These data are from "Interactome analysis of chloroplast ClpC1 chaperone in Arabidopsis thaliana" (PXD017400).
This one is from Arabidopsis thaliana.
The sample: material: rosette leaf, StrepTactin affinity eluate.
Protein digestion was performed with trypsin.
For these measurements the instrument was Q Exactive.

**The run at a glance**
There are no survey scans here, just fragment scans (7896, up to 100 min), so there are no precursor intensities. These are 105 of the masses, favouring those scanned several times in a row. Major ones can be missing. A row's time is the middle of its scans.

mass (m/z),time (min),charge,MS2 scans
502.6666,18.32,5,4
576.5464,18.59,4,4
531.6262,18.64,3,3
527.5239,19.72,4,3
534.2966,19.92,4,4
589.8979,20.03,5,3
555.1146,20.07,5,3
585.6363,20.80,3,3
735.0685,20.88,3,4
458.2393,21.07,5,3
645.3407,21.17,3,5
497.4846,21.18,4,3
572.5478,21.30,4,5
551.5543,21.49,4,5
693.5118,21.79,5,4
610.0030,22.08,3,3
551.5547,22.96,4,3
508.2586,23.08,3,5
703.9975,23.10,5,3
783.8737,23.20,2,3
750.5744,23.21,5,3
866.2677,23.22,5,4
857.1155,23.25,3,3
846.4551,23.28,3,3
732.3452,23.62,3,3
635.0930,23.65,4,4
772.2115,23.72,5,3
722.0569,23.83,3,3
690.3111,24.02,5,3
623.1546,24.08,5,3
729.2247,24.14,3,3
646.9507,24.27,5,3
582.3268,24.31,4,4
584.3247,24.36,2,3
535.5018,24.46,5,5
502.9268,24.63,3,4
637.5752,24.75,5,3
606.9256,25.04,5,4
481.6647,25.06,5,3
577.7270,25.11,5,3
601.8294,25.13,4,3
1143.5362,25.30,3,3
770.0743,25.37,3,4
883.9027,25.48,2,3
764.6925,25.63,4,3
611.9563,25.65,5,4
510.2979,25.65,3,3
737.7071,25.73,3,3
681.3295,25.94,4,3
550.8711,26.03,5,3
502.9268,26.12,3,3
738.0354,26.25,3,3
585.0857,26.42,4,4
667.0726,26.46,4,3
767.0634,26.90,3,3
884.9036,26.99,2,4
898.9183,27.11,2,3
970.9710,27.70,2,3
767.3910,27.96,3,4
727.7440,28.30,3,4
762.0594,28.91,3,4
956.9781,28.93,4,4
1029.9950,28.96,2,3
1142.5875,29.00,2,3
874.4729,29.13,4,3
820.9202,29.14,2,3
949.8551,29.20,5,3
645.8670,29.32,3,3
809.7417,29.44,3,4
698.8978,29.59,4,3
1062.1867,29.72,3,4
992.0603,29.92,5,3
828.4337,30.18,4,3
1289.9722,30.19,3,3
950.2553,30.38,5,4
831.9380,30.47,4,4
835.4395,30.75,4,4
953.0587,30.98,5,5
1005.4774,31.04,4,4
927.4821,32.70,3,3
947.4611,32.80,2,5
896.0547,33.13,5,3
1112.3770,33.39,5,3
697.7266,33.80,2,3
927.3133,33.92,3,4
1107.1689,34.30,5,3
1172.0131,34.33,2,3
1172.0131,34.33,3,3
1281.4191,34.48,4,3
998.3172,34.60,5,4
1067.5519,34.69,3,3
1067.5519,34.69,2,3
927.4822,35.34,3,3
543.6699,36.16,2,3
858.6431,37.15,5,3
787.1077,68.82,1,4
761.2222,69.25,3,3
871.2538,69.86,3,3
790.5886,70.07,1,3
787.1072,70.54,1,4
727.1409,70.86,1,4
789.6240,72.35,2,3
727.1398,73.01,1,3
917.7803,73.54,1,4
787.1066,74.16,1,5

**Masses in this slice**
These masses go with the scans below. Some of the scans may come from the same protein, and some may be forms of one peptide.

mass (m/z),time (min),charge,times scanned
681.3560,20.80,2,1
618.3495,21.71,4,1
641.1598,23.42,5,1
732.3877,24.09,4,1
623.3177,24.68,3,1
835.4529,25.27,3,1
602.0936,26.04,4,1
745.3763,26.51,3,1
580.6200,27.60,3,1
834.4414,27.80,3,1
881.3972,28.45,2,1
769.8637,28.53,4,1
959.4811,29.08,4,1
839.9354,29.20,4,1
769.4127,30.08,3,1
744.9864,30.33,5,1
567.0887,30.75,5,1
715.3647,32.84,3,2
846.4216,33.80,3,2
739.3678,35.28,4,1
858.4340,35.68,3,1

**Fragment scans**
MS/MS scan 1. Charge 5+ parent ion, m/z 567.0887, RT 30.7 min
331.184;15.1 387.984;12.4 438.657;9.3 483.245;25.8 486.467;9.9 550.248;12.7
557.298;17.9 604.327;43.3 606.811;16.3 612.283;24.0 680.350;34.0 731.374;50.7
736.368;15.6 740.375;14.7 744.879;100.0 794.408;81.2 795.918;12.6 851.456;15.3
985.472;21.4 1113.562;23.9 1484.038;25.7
Proposed peptides: {"LFEGQNWQQLVEFVKNMKEGGHGR": "good, 90%"}
Source protein: Beta-amylase 3, chloroplastic (BAM3, O23553)
Fragment ions:
- y13^2+, 744.879
- y14^2+, 794.408
- y12^2+, 680.350
- y5, 483.245
- y6, 612.283
- y10, 1113.562
- y9, 985.472
- y11^2+, 606.811
- y13-17^2+, 736.368
- y7, 740.375

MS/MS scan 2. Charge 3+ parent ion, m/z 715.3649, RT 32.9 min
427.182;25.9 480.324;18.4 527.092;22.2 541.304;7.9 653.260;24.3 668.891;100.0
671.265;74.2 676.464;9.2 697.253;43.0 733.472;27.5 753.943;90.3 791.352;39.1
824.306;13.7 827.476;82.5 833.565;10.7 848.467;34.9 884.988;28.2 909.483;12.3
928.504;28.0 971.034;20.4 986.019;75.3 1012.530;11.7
Proposed peptides: {"[Acetyl]-MDSDFGIPRELSPLQQLR": "good, 90%"}
Source protein: Pyrophosphate--fructose 6-phosphate 1-phosphotransferase subunit alpha 1 (PFP-ALPHA1, Q9SYP2) (or a close relative)
Fragment ions:
- y11^2+, 668.891
- y13^2+, 753.943
- y14^2+, 827.476
- y17^2+, 986.019
- y15^2+, 884.988
- y16^2+, 928.504

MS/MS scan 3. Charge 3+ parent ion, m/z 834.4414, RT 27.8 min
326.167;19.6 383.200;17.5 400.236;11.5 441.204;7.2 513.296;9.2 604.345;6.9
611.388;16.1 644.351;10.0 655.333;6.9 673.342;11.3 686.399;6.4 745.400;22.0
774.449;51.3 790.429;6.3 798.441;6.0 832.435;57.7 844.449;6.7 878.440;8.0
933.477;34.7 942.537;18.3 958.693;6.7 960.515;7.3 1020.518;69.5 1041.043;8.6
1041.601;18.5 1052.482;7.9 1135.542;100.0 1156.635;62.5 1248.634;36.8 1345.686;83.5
Proposed peptides: {"GLAAKGIYPAVDPLDSTSTMLQPR": "firm, 99%"}
Source protein: ATP synthase subunit beta, chloroplastic (atpB, P19366)
Fragment ions:
- y10, 1135.542
- y12, 1345.686
- y9, 1020.518
- b12, 1156.635
- y7, 832.435
- b8, 774.449
- y11, 1248.634
- y8, 933.477
- y6, 745.400
- b11, 1041.601
- b10, 942.537
- y3-17, 383.200
- b7, 611.388
- y3, 400.236
- y12^2+, 673.342
- y5, 644.351

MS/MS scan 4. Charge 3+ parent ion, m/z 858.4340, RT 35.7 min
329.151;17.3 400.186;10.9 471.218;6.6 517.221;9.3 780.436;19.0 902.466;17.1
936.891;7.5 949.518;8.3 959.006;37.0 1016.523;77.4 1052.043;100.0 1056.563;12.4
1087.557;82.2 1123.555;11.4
Proposed peptides: {"[Acetyl]-ATGGAAADLEDVQTVDLMSELLRR": "good, 90%"}
Source protein: Adenylate kinase 4 (ADK1, O82514)
Fragment ions:
- y18^2+, 1052.043
- y19^2+, 1087.557
- y17^2+, 1016.523
- y16^2+, 959.006
- y13^2+, 780.436
- b4, 329.151
- y15^2+, 902.466
- b5, 400.186
- b6, 471.218

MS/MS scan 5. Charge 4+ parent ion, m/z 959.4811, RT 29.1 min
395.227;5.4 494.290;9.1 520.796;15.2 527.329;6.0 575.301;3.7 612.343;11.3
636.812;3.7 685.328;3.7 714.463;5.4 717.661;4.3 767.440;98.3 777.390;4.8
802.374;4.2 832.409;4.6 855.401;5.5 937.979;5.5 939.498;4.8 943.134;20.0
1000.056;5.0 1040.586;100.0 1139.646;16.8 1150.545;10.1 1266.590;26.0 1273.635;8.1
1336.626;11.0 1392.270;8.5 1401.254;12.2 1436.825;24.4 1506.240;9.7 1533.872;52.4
Proposed peptides: {"TVQFVDWC[Carbamidomethyl]PTGFKC[Carbamidomethyl]GINYQPPTVVPGGDLAKVQR": "tentative, 60%"}
Source protein: Tubulin alpha-5 chain (TUBA5, B9DHQ0), if the peptide is right
Fragment ions:
- y10, 1040.586
- y15^2+, 767.440
- y15, 1533.872
- y14, 1436.825
- y11, 1139.646
- y10^2+, 520.796
- int PPTV, 395.227
- y6, 714.463

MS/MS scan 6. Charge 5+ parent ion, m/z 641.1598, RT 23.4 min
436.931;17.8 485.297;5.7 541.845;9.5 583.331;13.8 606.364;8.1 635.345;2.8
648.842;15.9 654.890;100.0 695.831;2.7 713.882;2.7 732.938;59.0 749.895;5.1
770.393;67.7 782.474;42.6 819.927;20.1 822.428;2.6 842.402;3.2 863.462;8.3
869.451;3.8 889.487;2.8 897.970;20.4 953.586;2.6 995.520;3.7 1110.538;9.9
Proposed peptides: {"GIMKPRPVSQAMQDVVGVPEIPRTQALKR": "good, 90%"}
Source protein: hypothetical protein (At4g34290, A0A178UX40)
Fragment ions:
- y11^2+, 654.890
- b14^2+, 770.393
- y13^2+, 732.938
- y14^2+, 782.474
- b17^2+, 897.970
- b15^2+, 819.927
- y11^3+, 436.931
- b12^2+, 648.842
- b11^2+, 583.331
- y9^2+, 541.845
- y10^2+, 606.364
- y8^2+, 485.297
- b16^2+, 869.451

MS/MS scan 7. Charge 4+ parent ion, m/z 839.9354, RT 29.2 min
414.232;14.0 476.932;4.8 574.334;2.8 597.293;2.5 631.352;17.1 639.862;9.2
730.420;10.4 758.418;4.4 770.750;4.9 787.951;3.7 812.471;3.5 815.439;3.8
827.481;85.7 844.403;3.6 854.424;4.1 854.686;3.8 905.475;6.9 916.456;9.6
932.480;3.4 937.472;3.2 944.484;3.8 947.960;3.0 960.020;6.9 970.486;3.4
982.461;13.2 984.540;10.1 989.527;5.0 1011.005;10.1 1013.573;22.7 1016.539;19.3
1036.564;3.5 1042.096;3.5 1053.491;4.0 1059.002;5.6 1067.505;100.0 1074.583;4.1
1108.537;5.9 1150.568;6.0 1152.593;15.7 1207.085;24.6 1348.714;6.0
Proposed peptides: {"AVAMSATEGLKRGMDVVDMGNPLSVPVGGATLGR": "tentative, 60%"}
Source protein: ATP synthase subunit beta, chloroplastic (atpB, P19366), if the peptide is right
Fragment ions:
- b21^2+, 1067.505
- y9, 827.481
- b24-18^2+, 1207.085
- y11, 1013.573
- y7, 631.352
- y8, 730.420
- b18^2+, 916.456
- b21-17^2+, 1059.002
- y6, 574.334

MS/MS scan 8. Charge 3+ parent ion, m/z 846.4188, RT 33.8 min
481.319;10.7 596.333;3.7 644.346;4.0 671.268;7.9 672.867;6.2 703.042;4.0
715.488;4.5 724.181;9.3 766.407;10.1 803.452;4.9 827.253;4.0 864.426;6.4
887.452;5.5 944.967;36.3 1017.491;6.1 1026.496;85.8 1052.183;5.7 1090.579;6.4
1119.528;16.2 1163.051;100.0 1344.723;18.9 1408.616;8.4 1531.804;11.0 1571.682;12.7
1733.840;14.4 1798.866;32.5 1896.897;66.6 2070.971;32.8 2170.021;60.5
Proposed peptides: {"LVSWYDNEWGYSSRVVDLIVH": "firm, 99%"}
Source protein: Glyceraldehyde-3-phosphate dehydrogenase GAPC2, cytosolic (GAPC2, Q9FX54) (or a close relative)
Fragment ions:
- y19^2+, 1163.051
- y17^2+, 1026.496
- b18, 2170.021
- y16^2+, 944.967
- y12, 1344.723
- y18^2+, 1119.528
- y4, 481.319
- y12^2+, 672.867
- y17-18^2+, 1017.491
- y15^2+, 887.452
- y11^2+, 644.346
- y5, 596.333

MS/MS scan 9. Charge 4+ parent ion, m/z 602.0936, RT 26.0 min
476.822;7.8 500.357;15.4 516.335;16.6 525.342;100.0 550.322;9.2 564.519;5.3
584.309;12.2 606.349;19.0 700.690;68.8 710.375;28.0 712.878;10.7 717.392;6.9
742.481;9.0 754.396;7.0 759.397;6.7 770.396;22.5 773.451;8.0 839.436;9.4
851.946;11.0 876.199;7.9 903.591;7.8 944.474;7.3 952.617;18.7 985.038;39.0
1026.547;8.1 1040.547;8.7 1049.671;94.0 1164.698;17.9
Proposed peptides: {"IIAGTAANMGIDIDPPILEPKKK": "tentative, 60%"}
Source protein: Large ribosomal subunit protein uL11c (RPL11, Q9MAP3), if the peptide is right
Fragment ions:
- y9^2+, 525.342
- y9, 1049.671
- y8, 952.617
- y10, 1164.698
- y9-18^2+, 516.335
- y4, 500.357
- int PPILE, 550.322
- y6, 742.481
- y14-17^2+, 773.451

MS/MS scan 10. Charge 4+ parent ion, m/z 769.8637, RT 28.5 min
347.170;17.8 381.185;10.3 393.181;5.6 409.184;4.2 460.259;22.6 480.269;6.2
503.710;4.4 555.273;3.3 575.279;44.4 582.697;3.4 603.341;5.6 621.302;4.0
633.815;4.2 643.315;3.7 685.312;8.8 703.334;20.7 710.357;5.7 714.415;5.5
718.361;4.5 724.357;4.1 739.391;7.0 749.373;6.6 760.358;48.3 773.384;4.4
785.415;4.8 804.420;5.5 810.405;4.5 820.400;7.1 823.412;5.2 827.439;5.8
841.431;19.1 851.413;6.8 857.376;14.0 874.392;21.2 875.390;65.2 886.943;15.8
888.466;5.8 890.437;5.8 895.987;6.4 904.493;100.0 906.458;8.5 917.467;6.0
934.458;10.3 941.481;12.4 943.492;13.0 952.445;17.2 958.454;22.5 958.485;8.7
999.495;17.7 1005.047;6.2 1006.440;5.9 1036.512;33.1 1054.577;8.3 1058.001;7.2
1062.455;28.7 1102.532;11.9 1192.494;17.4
Proposed peptides: {"GFGFVTFKDEKAMKDAIEGMNGQDLDGR": "good, 90%"}
Source protein: Glycine-rich RNA-binding protein 7 (RBG7, Q03250)
Fragment ions:
- y16^2+, 875.390
- y7, 760.358
- y5, 575.279
- b19^2+, 1036.512
- y10, 1062.455
- y4, 460.259
- y8, 874.392
- y6, 703.334
- y3, 347.170
- b9, 999.495
- b16^2+, 886.943
- y8-17, 857.376
- b17^2+, 943.492
- b17-18^2+, 934.458
- b15^2+, 851.413
- b4, 409.184

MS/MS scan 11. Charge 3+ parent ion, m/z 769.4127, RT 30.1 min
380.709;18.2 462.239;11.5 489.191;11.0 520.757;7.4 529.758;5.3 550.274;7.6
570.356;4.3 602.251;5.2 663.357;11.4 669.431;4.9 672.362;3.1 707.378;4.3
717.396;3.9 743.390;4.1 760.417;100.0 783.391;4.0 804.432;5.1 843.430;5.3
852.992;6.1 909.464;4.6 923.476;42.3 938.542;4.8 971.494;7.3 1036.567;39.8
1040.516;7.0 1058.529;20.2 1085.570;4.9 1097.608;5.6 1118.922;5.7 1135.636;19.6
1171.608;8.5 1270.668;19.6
Proposed peptides: {"[Acetyl]-MEEGLKIQSLVIYPIKSC[Carbamidomethyl]R": "firm, 99%"}
Source protein: Molybdenum cofactor sulfurase family protein (T19K24.17, O48588)
Fragment ions:
- y6, 760.417
- y7, 923.476
- y8, 1036.567
- b9, 1058.529
- y9, 1135.636
- b11, 1270.668
- y6^2+, 380.709
- y7^2+, 462.239
- y5, 663.357
- b10, 1171.608
- y4, 550.274
- b9-18^2+, 520.757
- b8, 971.494
- b9-18, 1040.516
- y14^2+, 852.992
- b9^2+, 529.758
- b7, 843.430
- b5, 602.251
- y6-17, 743.390

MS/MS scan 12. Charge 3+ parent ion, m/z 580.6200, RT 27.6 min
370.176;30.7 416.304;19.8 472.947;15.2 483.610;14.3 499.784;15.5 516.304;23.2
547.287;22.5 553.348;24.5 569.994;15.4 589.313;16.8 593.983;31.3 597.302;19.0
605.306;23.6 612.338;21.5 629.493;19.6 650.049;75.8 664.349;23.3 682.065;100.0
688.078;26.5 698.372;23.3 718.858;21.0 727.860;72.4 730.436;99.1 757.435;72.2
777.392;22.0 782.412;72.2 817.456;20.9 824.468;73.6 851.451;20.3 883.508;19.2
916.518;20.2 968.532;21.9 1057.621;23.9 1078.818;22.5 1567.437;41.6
Proposed peptides: {"DAVEDLESVGKGAVHDV": "good, 90%"}
Source protein: Dermcidin (DCD, P81605, Homo sapiens), a common contaminant
Fragment ions:
- y14^2+, 727.860
- y8, 782.412
- y3, 370.176
- y15^2+, 777.392
- y10, 968.532
- y14-18^2+, 718.858
- y6, 597.302

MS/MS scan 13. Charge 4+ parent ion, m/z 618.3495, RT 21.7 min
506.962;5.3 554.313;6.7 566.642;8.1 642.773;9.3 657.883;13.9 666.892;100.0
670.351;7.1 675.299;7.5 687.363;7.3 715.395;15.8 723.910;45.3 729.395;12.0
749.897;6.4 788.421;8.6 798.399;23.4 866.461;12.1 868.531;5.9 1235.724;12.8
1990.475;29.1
Proposed peptides: {"VLQNDIDLLNPPAELEKRKHK": "tentative, 60%"}
Source protein: Small ribosomal subunit protein eS27z (RPS27A, O64650) (or a close relative), if the peptide is right
Fragment ions:
- y11^2+, 666.892
- y12^2+, 723.910
- b7, 798.399
- y12-17^2+, 715.395
- y11-18^2+, 657.883
- y10, 1235.724

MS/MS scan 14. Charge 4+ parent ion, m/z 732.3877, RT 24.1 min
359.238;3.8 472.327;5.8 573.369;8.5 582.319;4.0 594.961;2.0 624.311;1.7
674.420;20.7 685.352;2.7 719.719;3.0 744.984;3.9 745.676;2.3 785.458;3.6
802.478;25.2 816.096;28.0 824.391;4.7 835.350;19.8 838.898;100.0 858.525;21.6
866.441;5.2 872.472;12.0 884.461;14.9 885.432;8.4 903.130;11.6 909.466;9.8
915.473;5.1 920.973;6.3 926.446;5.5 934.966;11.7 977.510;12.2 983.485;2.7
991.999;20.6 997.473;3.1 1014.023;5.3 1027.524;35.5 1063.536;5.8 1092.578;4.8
Proposed peptides: {"ALQNTCLKTWGGRPENVNAAQTTLLAR": "good, 90%"}
Source protein: Fructose-bisphosphate aldolase 2, chloroplastic (FBA2, Q944G9)
Fragment ions:
- b19^2+, 1027.524
- y7, 802.478
- y6, 674.420
- b18^2+, 991.999
- y17^2+, 884.461
- y18^2+, 977.510
- b8, 872.472
- b17^2+, 934.966
- y5, 573.369
- b16^2+, 885.432
- y4, 472.327
- b17-17^2+, 926.446
- y3, 359.238
- y7-17, 785.458
- b18-17^2+, 983.485
- b19^3+, 685.352

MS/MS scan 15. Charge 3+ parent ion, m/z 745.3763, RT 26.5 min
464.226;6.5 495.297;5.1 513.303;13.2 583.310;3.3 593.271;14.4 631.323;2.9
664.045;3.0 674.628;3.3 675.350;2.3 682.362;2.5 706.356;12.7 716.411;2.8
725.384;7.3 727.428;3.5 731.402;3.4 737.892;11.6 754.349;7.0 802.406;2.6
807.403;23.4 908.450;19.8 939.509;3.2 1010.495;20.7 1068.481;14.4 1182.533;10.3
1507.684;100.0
Proposed peptides: {"TIAAEKLPDLNC[Carbamidomethyl]TTIESAMR": "firm, 99%"}
Source protein: Large ribosomal subunit protein uL11c (RPL11, Q9MAP3)
Fragment ions:
- y13, 1507.684
- y7, 807.403
- y18^2+, 1010.495
- y8, 908.450
- y5, 593.271
- y9, 1068.481
- y6, 706.356
- y10, 1182.533
- y13^2+, 754.349
- y4, 464.226
- b7, 727.428
- b9, 939.509

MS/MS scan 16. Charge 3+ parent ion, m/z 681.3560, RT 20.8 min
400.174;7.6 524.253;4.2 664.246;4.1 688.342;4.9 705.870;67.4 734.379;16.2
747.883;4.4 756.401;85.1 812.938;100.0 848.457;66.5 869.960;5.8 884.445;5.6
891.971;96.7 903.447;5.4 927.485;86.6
Proposed peptides: {"STASAITPSVSRTSFTSVSR": "good, 90%"}
Source protein: Keratin, type II cytoskeletal 5 (KRT5, P13647, Homo sapiens) (or a close relative), a common contaminant
Fragment ions:
- y15^2+, 812.938
- y17^2+, 891.971
- y18^2+, 927.485
- y14^2+, 756.401
- y13^2+, 705.870
- y16^2+, 848.457
- y8, 884.445
- y14-17^2+, 747.883

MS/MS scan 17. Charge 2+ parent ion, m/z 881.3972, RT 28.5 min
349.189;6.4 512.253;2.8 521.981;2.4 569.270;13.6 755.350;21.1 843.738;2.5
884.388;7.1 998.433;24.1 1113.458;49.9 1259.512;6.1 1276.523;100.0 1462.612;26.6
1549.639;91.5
Proposed peptides: {"LVSWYDNEWGYSSR": "firm, 99%"}
Source protein: Glyceraldehyde-3-phosphate dehydrogenase GAPC2, cytosolic (GAPC2, Q9FX54) (or a close relative)
Fragment ions:
- y10, 1276.523
- y12, 1549.639
- y9, 1113.458
- y11, 1462.612
- y8, 998.433
- y6, 755.350
- y5, 569.270
- y7, 884.388
- y3, 349.189
- y10-17, 1259.512
- y4, 512.253

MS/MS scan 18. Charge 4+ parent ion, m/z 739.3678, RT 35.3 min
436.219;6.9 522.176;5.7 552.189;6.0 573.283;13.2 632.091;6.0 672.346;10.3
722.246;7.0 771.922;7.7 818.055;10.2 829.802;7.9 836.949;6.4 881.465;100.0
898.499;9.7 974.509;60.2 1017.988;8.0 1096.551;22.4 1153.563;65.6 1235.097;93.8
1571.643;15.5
Compared with scan 8, this peptide measures about 417.21 Da heavier. Shifted by that mass, divided by the ion's charge: that scan's y12^2+ to 881.465 (y16^2+ here), y16^2+ to 1153.563 (y20^2+ here), y17^2+ to 1235.097 (y21^2+ here).
Proposed peptides: {"LVSWYDNEWGYSSRVVDLIVHMSKA": "good, 90%"}
Source protein: Glyceraldehyde-3-phosphate dehydrogenase GAPC2, cytosolic (GAPC2, Q9FX54) (or a close relative)
Fragment ions:
- y16^2+, 881.465
- y21^2+, 1235.097
- y20^2+, 1153.563
- y17^2+, 974.509
- y5, 573.283
- y6, 672.346
- y4, 436.219

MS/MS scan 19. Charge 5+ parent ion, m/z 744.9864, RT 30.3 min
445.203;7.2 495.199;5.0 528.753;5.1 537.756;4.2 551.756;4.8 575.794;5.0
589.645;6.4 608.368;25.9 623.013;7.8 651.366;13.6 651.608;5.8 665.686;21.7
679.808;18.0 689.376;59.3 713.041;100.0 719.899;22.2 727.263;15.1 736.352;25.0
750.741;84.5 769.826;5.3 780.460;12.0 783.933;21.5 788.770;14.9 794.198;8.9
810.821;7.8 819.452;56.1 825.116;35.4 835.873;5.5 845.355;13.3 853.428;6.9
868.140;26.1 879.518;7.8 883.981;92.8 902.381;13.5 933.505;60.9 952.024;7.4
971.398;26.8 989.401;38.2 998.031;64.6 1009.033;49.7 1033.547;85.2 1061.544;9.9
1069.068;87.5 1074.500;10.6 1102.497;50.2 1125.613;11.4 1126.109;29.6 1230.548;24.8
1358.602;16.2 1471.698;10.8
Proposed peptides: {"[Acetyl]-MESNRGQGSIQQLLAAEVEAQHIVNAARTAKMAR": "good, 90%"}
Source protein: V-type proton ATPase subunit G1 (VHA-G1, O82628)
Fragment ions:
- y20^3+, 713.041
- y16^2+, 883.981
- y20^2+, 1069.068
- y19^2+, 1033.547
- y21^3+, 750.741
- y18^2+, 998.031
- y17^2+, 933.505
- y19^3+, 689.376
- y15^2+, 819.452
- b10, 1102.497
- b9, 989.401
- y21^2+ isotope, 1126.109
- b9-18, 971.398
- b13^2+, 736.352
- b11, 1230.548
- y13^2+, 719.899
- y18^3+, 665.686
- y14^2+, 783.933
- b12^2+, 679.808
- b12, 1358.602
- y12^2+, 651.366
- b8, 902.381
- b7, 845.355
- y21^2+, 1125.613
- b13, 1471.698
- a10, 1074.500
- y16^3+, 589.645
- b9^2+, 495.199
- b10^2+, 551.756

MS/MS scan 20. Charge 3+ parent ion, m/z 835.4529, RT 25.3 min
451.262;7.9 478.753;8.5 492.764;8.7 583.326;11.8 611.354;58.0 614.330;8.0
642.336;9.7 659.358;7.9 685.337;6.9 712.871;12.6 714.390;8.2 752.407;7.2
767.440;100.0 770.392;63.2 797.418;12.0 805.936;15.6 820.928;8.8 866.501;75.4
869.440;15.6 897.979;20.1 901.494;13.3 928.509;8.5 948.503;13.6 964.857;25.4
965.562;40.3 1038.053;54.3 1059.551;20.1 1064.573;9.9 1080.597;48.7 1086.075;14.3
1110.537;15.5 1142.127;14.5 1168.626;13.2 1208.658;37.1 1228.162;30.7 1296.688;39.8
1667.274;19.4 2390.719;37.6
Relative to scan 6, this peptide measures about 697.43 Da lighter. Shared peaks include scan 6's b11^2+, b14^2+ and b17^2+.
Proposed peptides: {"GIMKPRPVSQAMQDVVGVPEIPR": "good, 90%"}
Source protein: hypothetical protein (At4g34290, A0A178UX40)
Fragment ions:
- y7, 767.440
- y8, 866.501
- b14^2+, 770.392
- y5, 611.354
- y19^2+, 1038.053
- y10, 1080.597
- y9, 965.562
- b12, 1296.688
- y11, 1208.658
- b17^2+, 897.979
- b13^2+, 712.871
- b11^2+, 583.326

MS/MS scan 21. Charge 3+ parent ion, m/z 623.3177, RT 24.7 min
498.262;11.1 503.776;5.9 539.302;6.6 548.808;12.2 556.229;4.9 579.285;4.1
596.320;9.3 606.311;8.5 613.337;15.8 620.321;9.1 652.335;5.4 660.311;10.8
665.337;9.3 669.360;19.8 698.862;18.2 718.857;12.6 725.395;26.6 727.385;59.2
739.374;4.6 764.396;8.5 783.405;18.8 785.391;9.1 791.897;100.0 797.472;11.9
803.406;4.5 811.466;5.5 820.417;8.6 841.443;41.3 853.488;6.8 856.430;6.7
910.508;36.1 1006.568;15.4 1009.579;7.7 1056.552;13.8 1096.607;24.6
Relative to scan 12, this peptide measures about 128.09 Da heavier. Moved by the same mass, divided by the ion's charge: scan 12's y3 to 498.262 (y4 here), y6 to 725.395 (y7 here), y8 to 910.508 (y9 here), y10 to 1096.607 (y11 here), y14^2+ to 791.897 (y15^2+ here).
Proposed peptides: {"DAVEDLESVGKGAVHDVK": "firm, 99%"}
Source protein: Dermcidin (DCD, P81605, Homo sapiens), a common contaminant
Fragment ions:
- y15^2+, 791.897
- y14^2+, 727.385
- y16^2+, 841.443
- y9, 910.508
- y7, 725.395
- y11, 1096.607
- y12^2+, 613.337
- y11^2+, 548.808
- y4, 498.262
- y10, 1009.579
- y8, 853.488

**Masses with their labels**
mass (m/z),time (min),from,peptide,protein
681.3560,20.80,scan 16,STASAITPSVSRTSFTSVSR,"KRT5 of Homo sapiens (or a close relative), a contaminant"
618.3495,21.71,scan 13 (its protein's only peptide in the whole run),VLQNDIDLLNPPAELEKRKHK (uncertain),"RPS27A (or a close relative), if the peptide is right (rests on one peptide)"
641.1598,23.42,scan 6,GIMKPRPVSQAMQDVVGVPEIPRTQALKR,hypothetical protein (A0A178UX40)
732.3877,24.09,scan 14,ALQNTCLKTWGGRPENVNAAQTTLLAR,FBA2
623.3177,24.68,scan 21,DAVEDLESVGKGAVHDVK,"DCD of Homo sapiens, a contaminant"
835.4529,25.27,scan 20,GIMKPRPVSQAMQDVVGVPEIPR,hypothetical protein (A0A178UX40)
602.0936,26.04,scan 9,IIAGTAANMGIDIDPPILEPKKK (uncertain),"RPL11, if the peptide is right"
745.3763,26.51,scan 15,TIAAEKLPDLNC[Carbamidomethyl]TTIESAMR,RPL11
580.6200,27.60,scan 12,DAVEDLESVGKGAVHDV,"DCD of Homo sapiens, a contaminant"
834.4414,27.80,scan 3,GLAAKGIYPAVDPLDSTSTMLQPR,atpB
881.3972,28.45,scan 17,LVSWYDNEWGYSSR,GAPC2 (or a close relative)
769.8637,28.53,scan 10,GFGFVTFKDEKAMKDAIEGMNGQDLDGR,RBG7
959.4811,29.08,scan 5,TVQFVDWC[Carbamidomethyl]PTGFKC[Carbamidomethyl]GINYQPPTVVPGGDLAKVQR (uncertain),"TUBA5, if the peptide is right"
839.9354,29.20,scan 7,AVAMSATEGLKRGMDVVDMGNPLSVPVGGATLGR (uncertain),"atpB, if the peptide is right"
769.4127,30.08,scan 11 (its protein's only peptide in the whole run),[Acetyl]-MEEGLKIQSLVIYPIKSC[Carbamidomethyl]R,T19K24.17 (rests on one peptide)
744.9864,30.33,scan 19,[Acetyl]-MESNRGQGSIQQLLAAEVEAQHIVNAARTAKMAR,VHA-G1
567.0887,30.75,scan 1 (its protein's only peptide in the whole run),LFEGQNWQQLVEFVKNMKEGGHGR,BAM3 (rests on one peptide)
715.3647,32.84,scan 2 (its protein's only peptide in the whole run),[Acetyl]-MDSDFGIPRELSPLQQLR,PFP-ALPHA1 (or a close relative) (rests on one peptide)
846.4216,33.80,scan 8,LVSWYDNEWGYSSRVVDLIVH,GAPC2 (or a close relative)
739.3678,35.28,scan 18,LVSWYDNEWGYSSRVVDLIVHMSKA,GAPC2 (or a close relative)
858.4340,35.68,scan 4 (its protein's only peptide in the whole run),[Acetyl]-ATGGAAADLEDVQTVDLMSELLRR,ADK1 (rests on one peptide)

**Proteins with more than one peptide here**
- Scans 6 and 20: 2 peptides of hypothetical protein (At4g34290, A0A178UX40). These scans cover residues 67-95 of its 144 residues.
- Scans 8, 17 and 18: 3 peptides of Glyceraldehyde-3-phosphate dehydrogenase GAPC2, cytosolic (GAPC2, Q9FX54). These scans cover residues 314-338 of its 338 residues. Each could also come from a close relative.
- Scans 12 and 21: 2 peptides of Dermcidin (DCD, P81605, Homo sapiens), a common contaminant. These scans cover residues 86-103 of its 110 residues.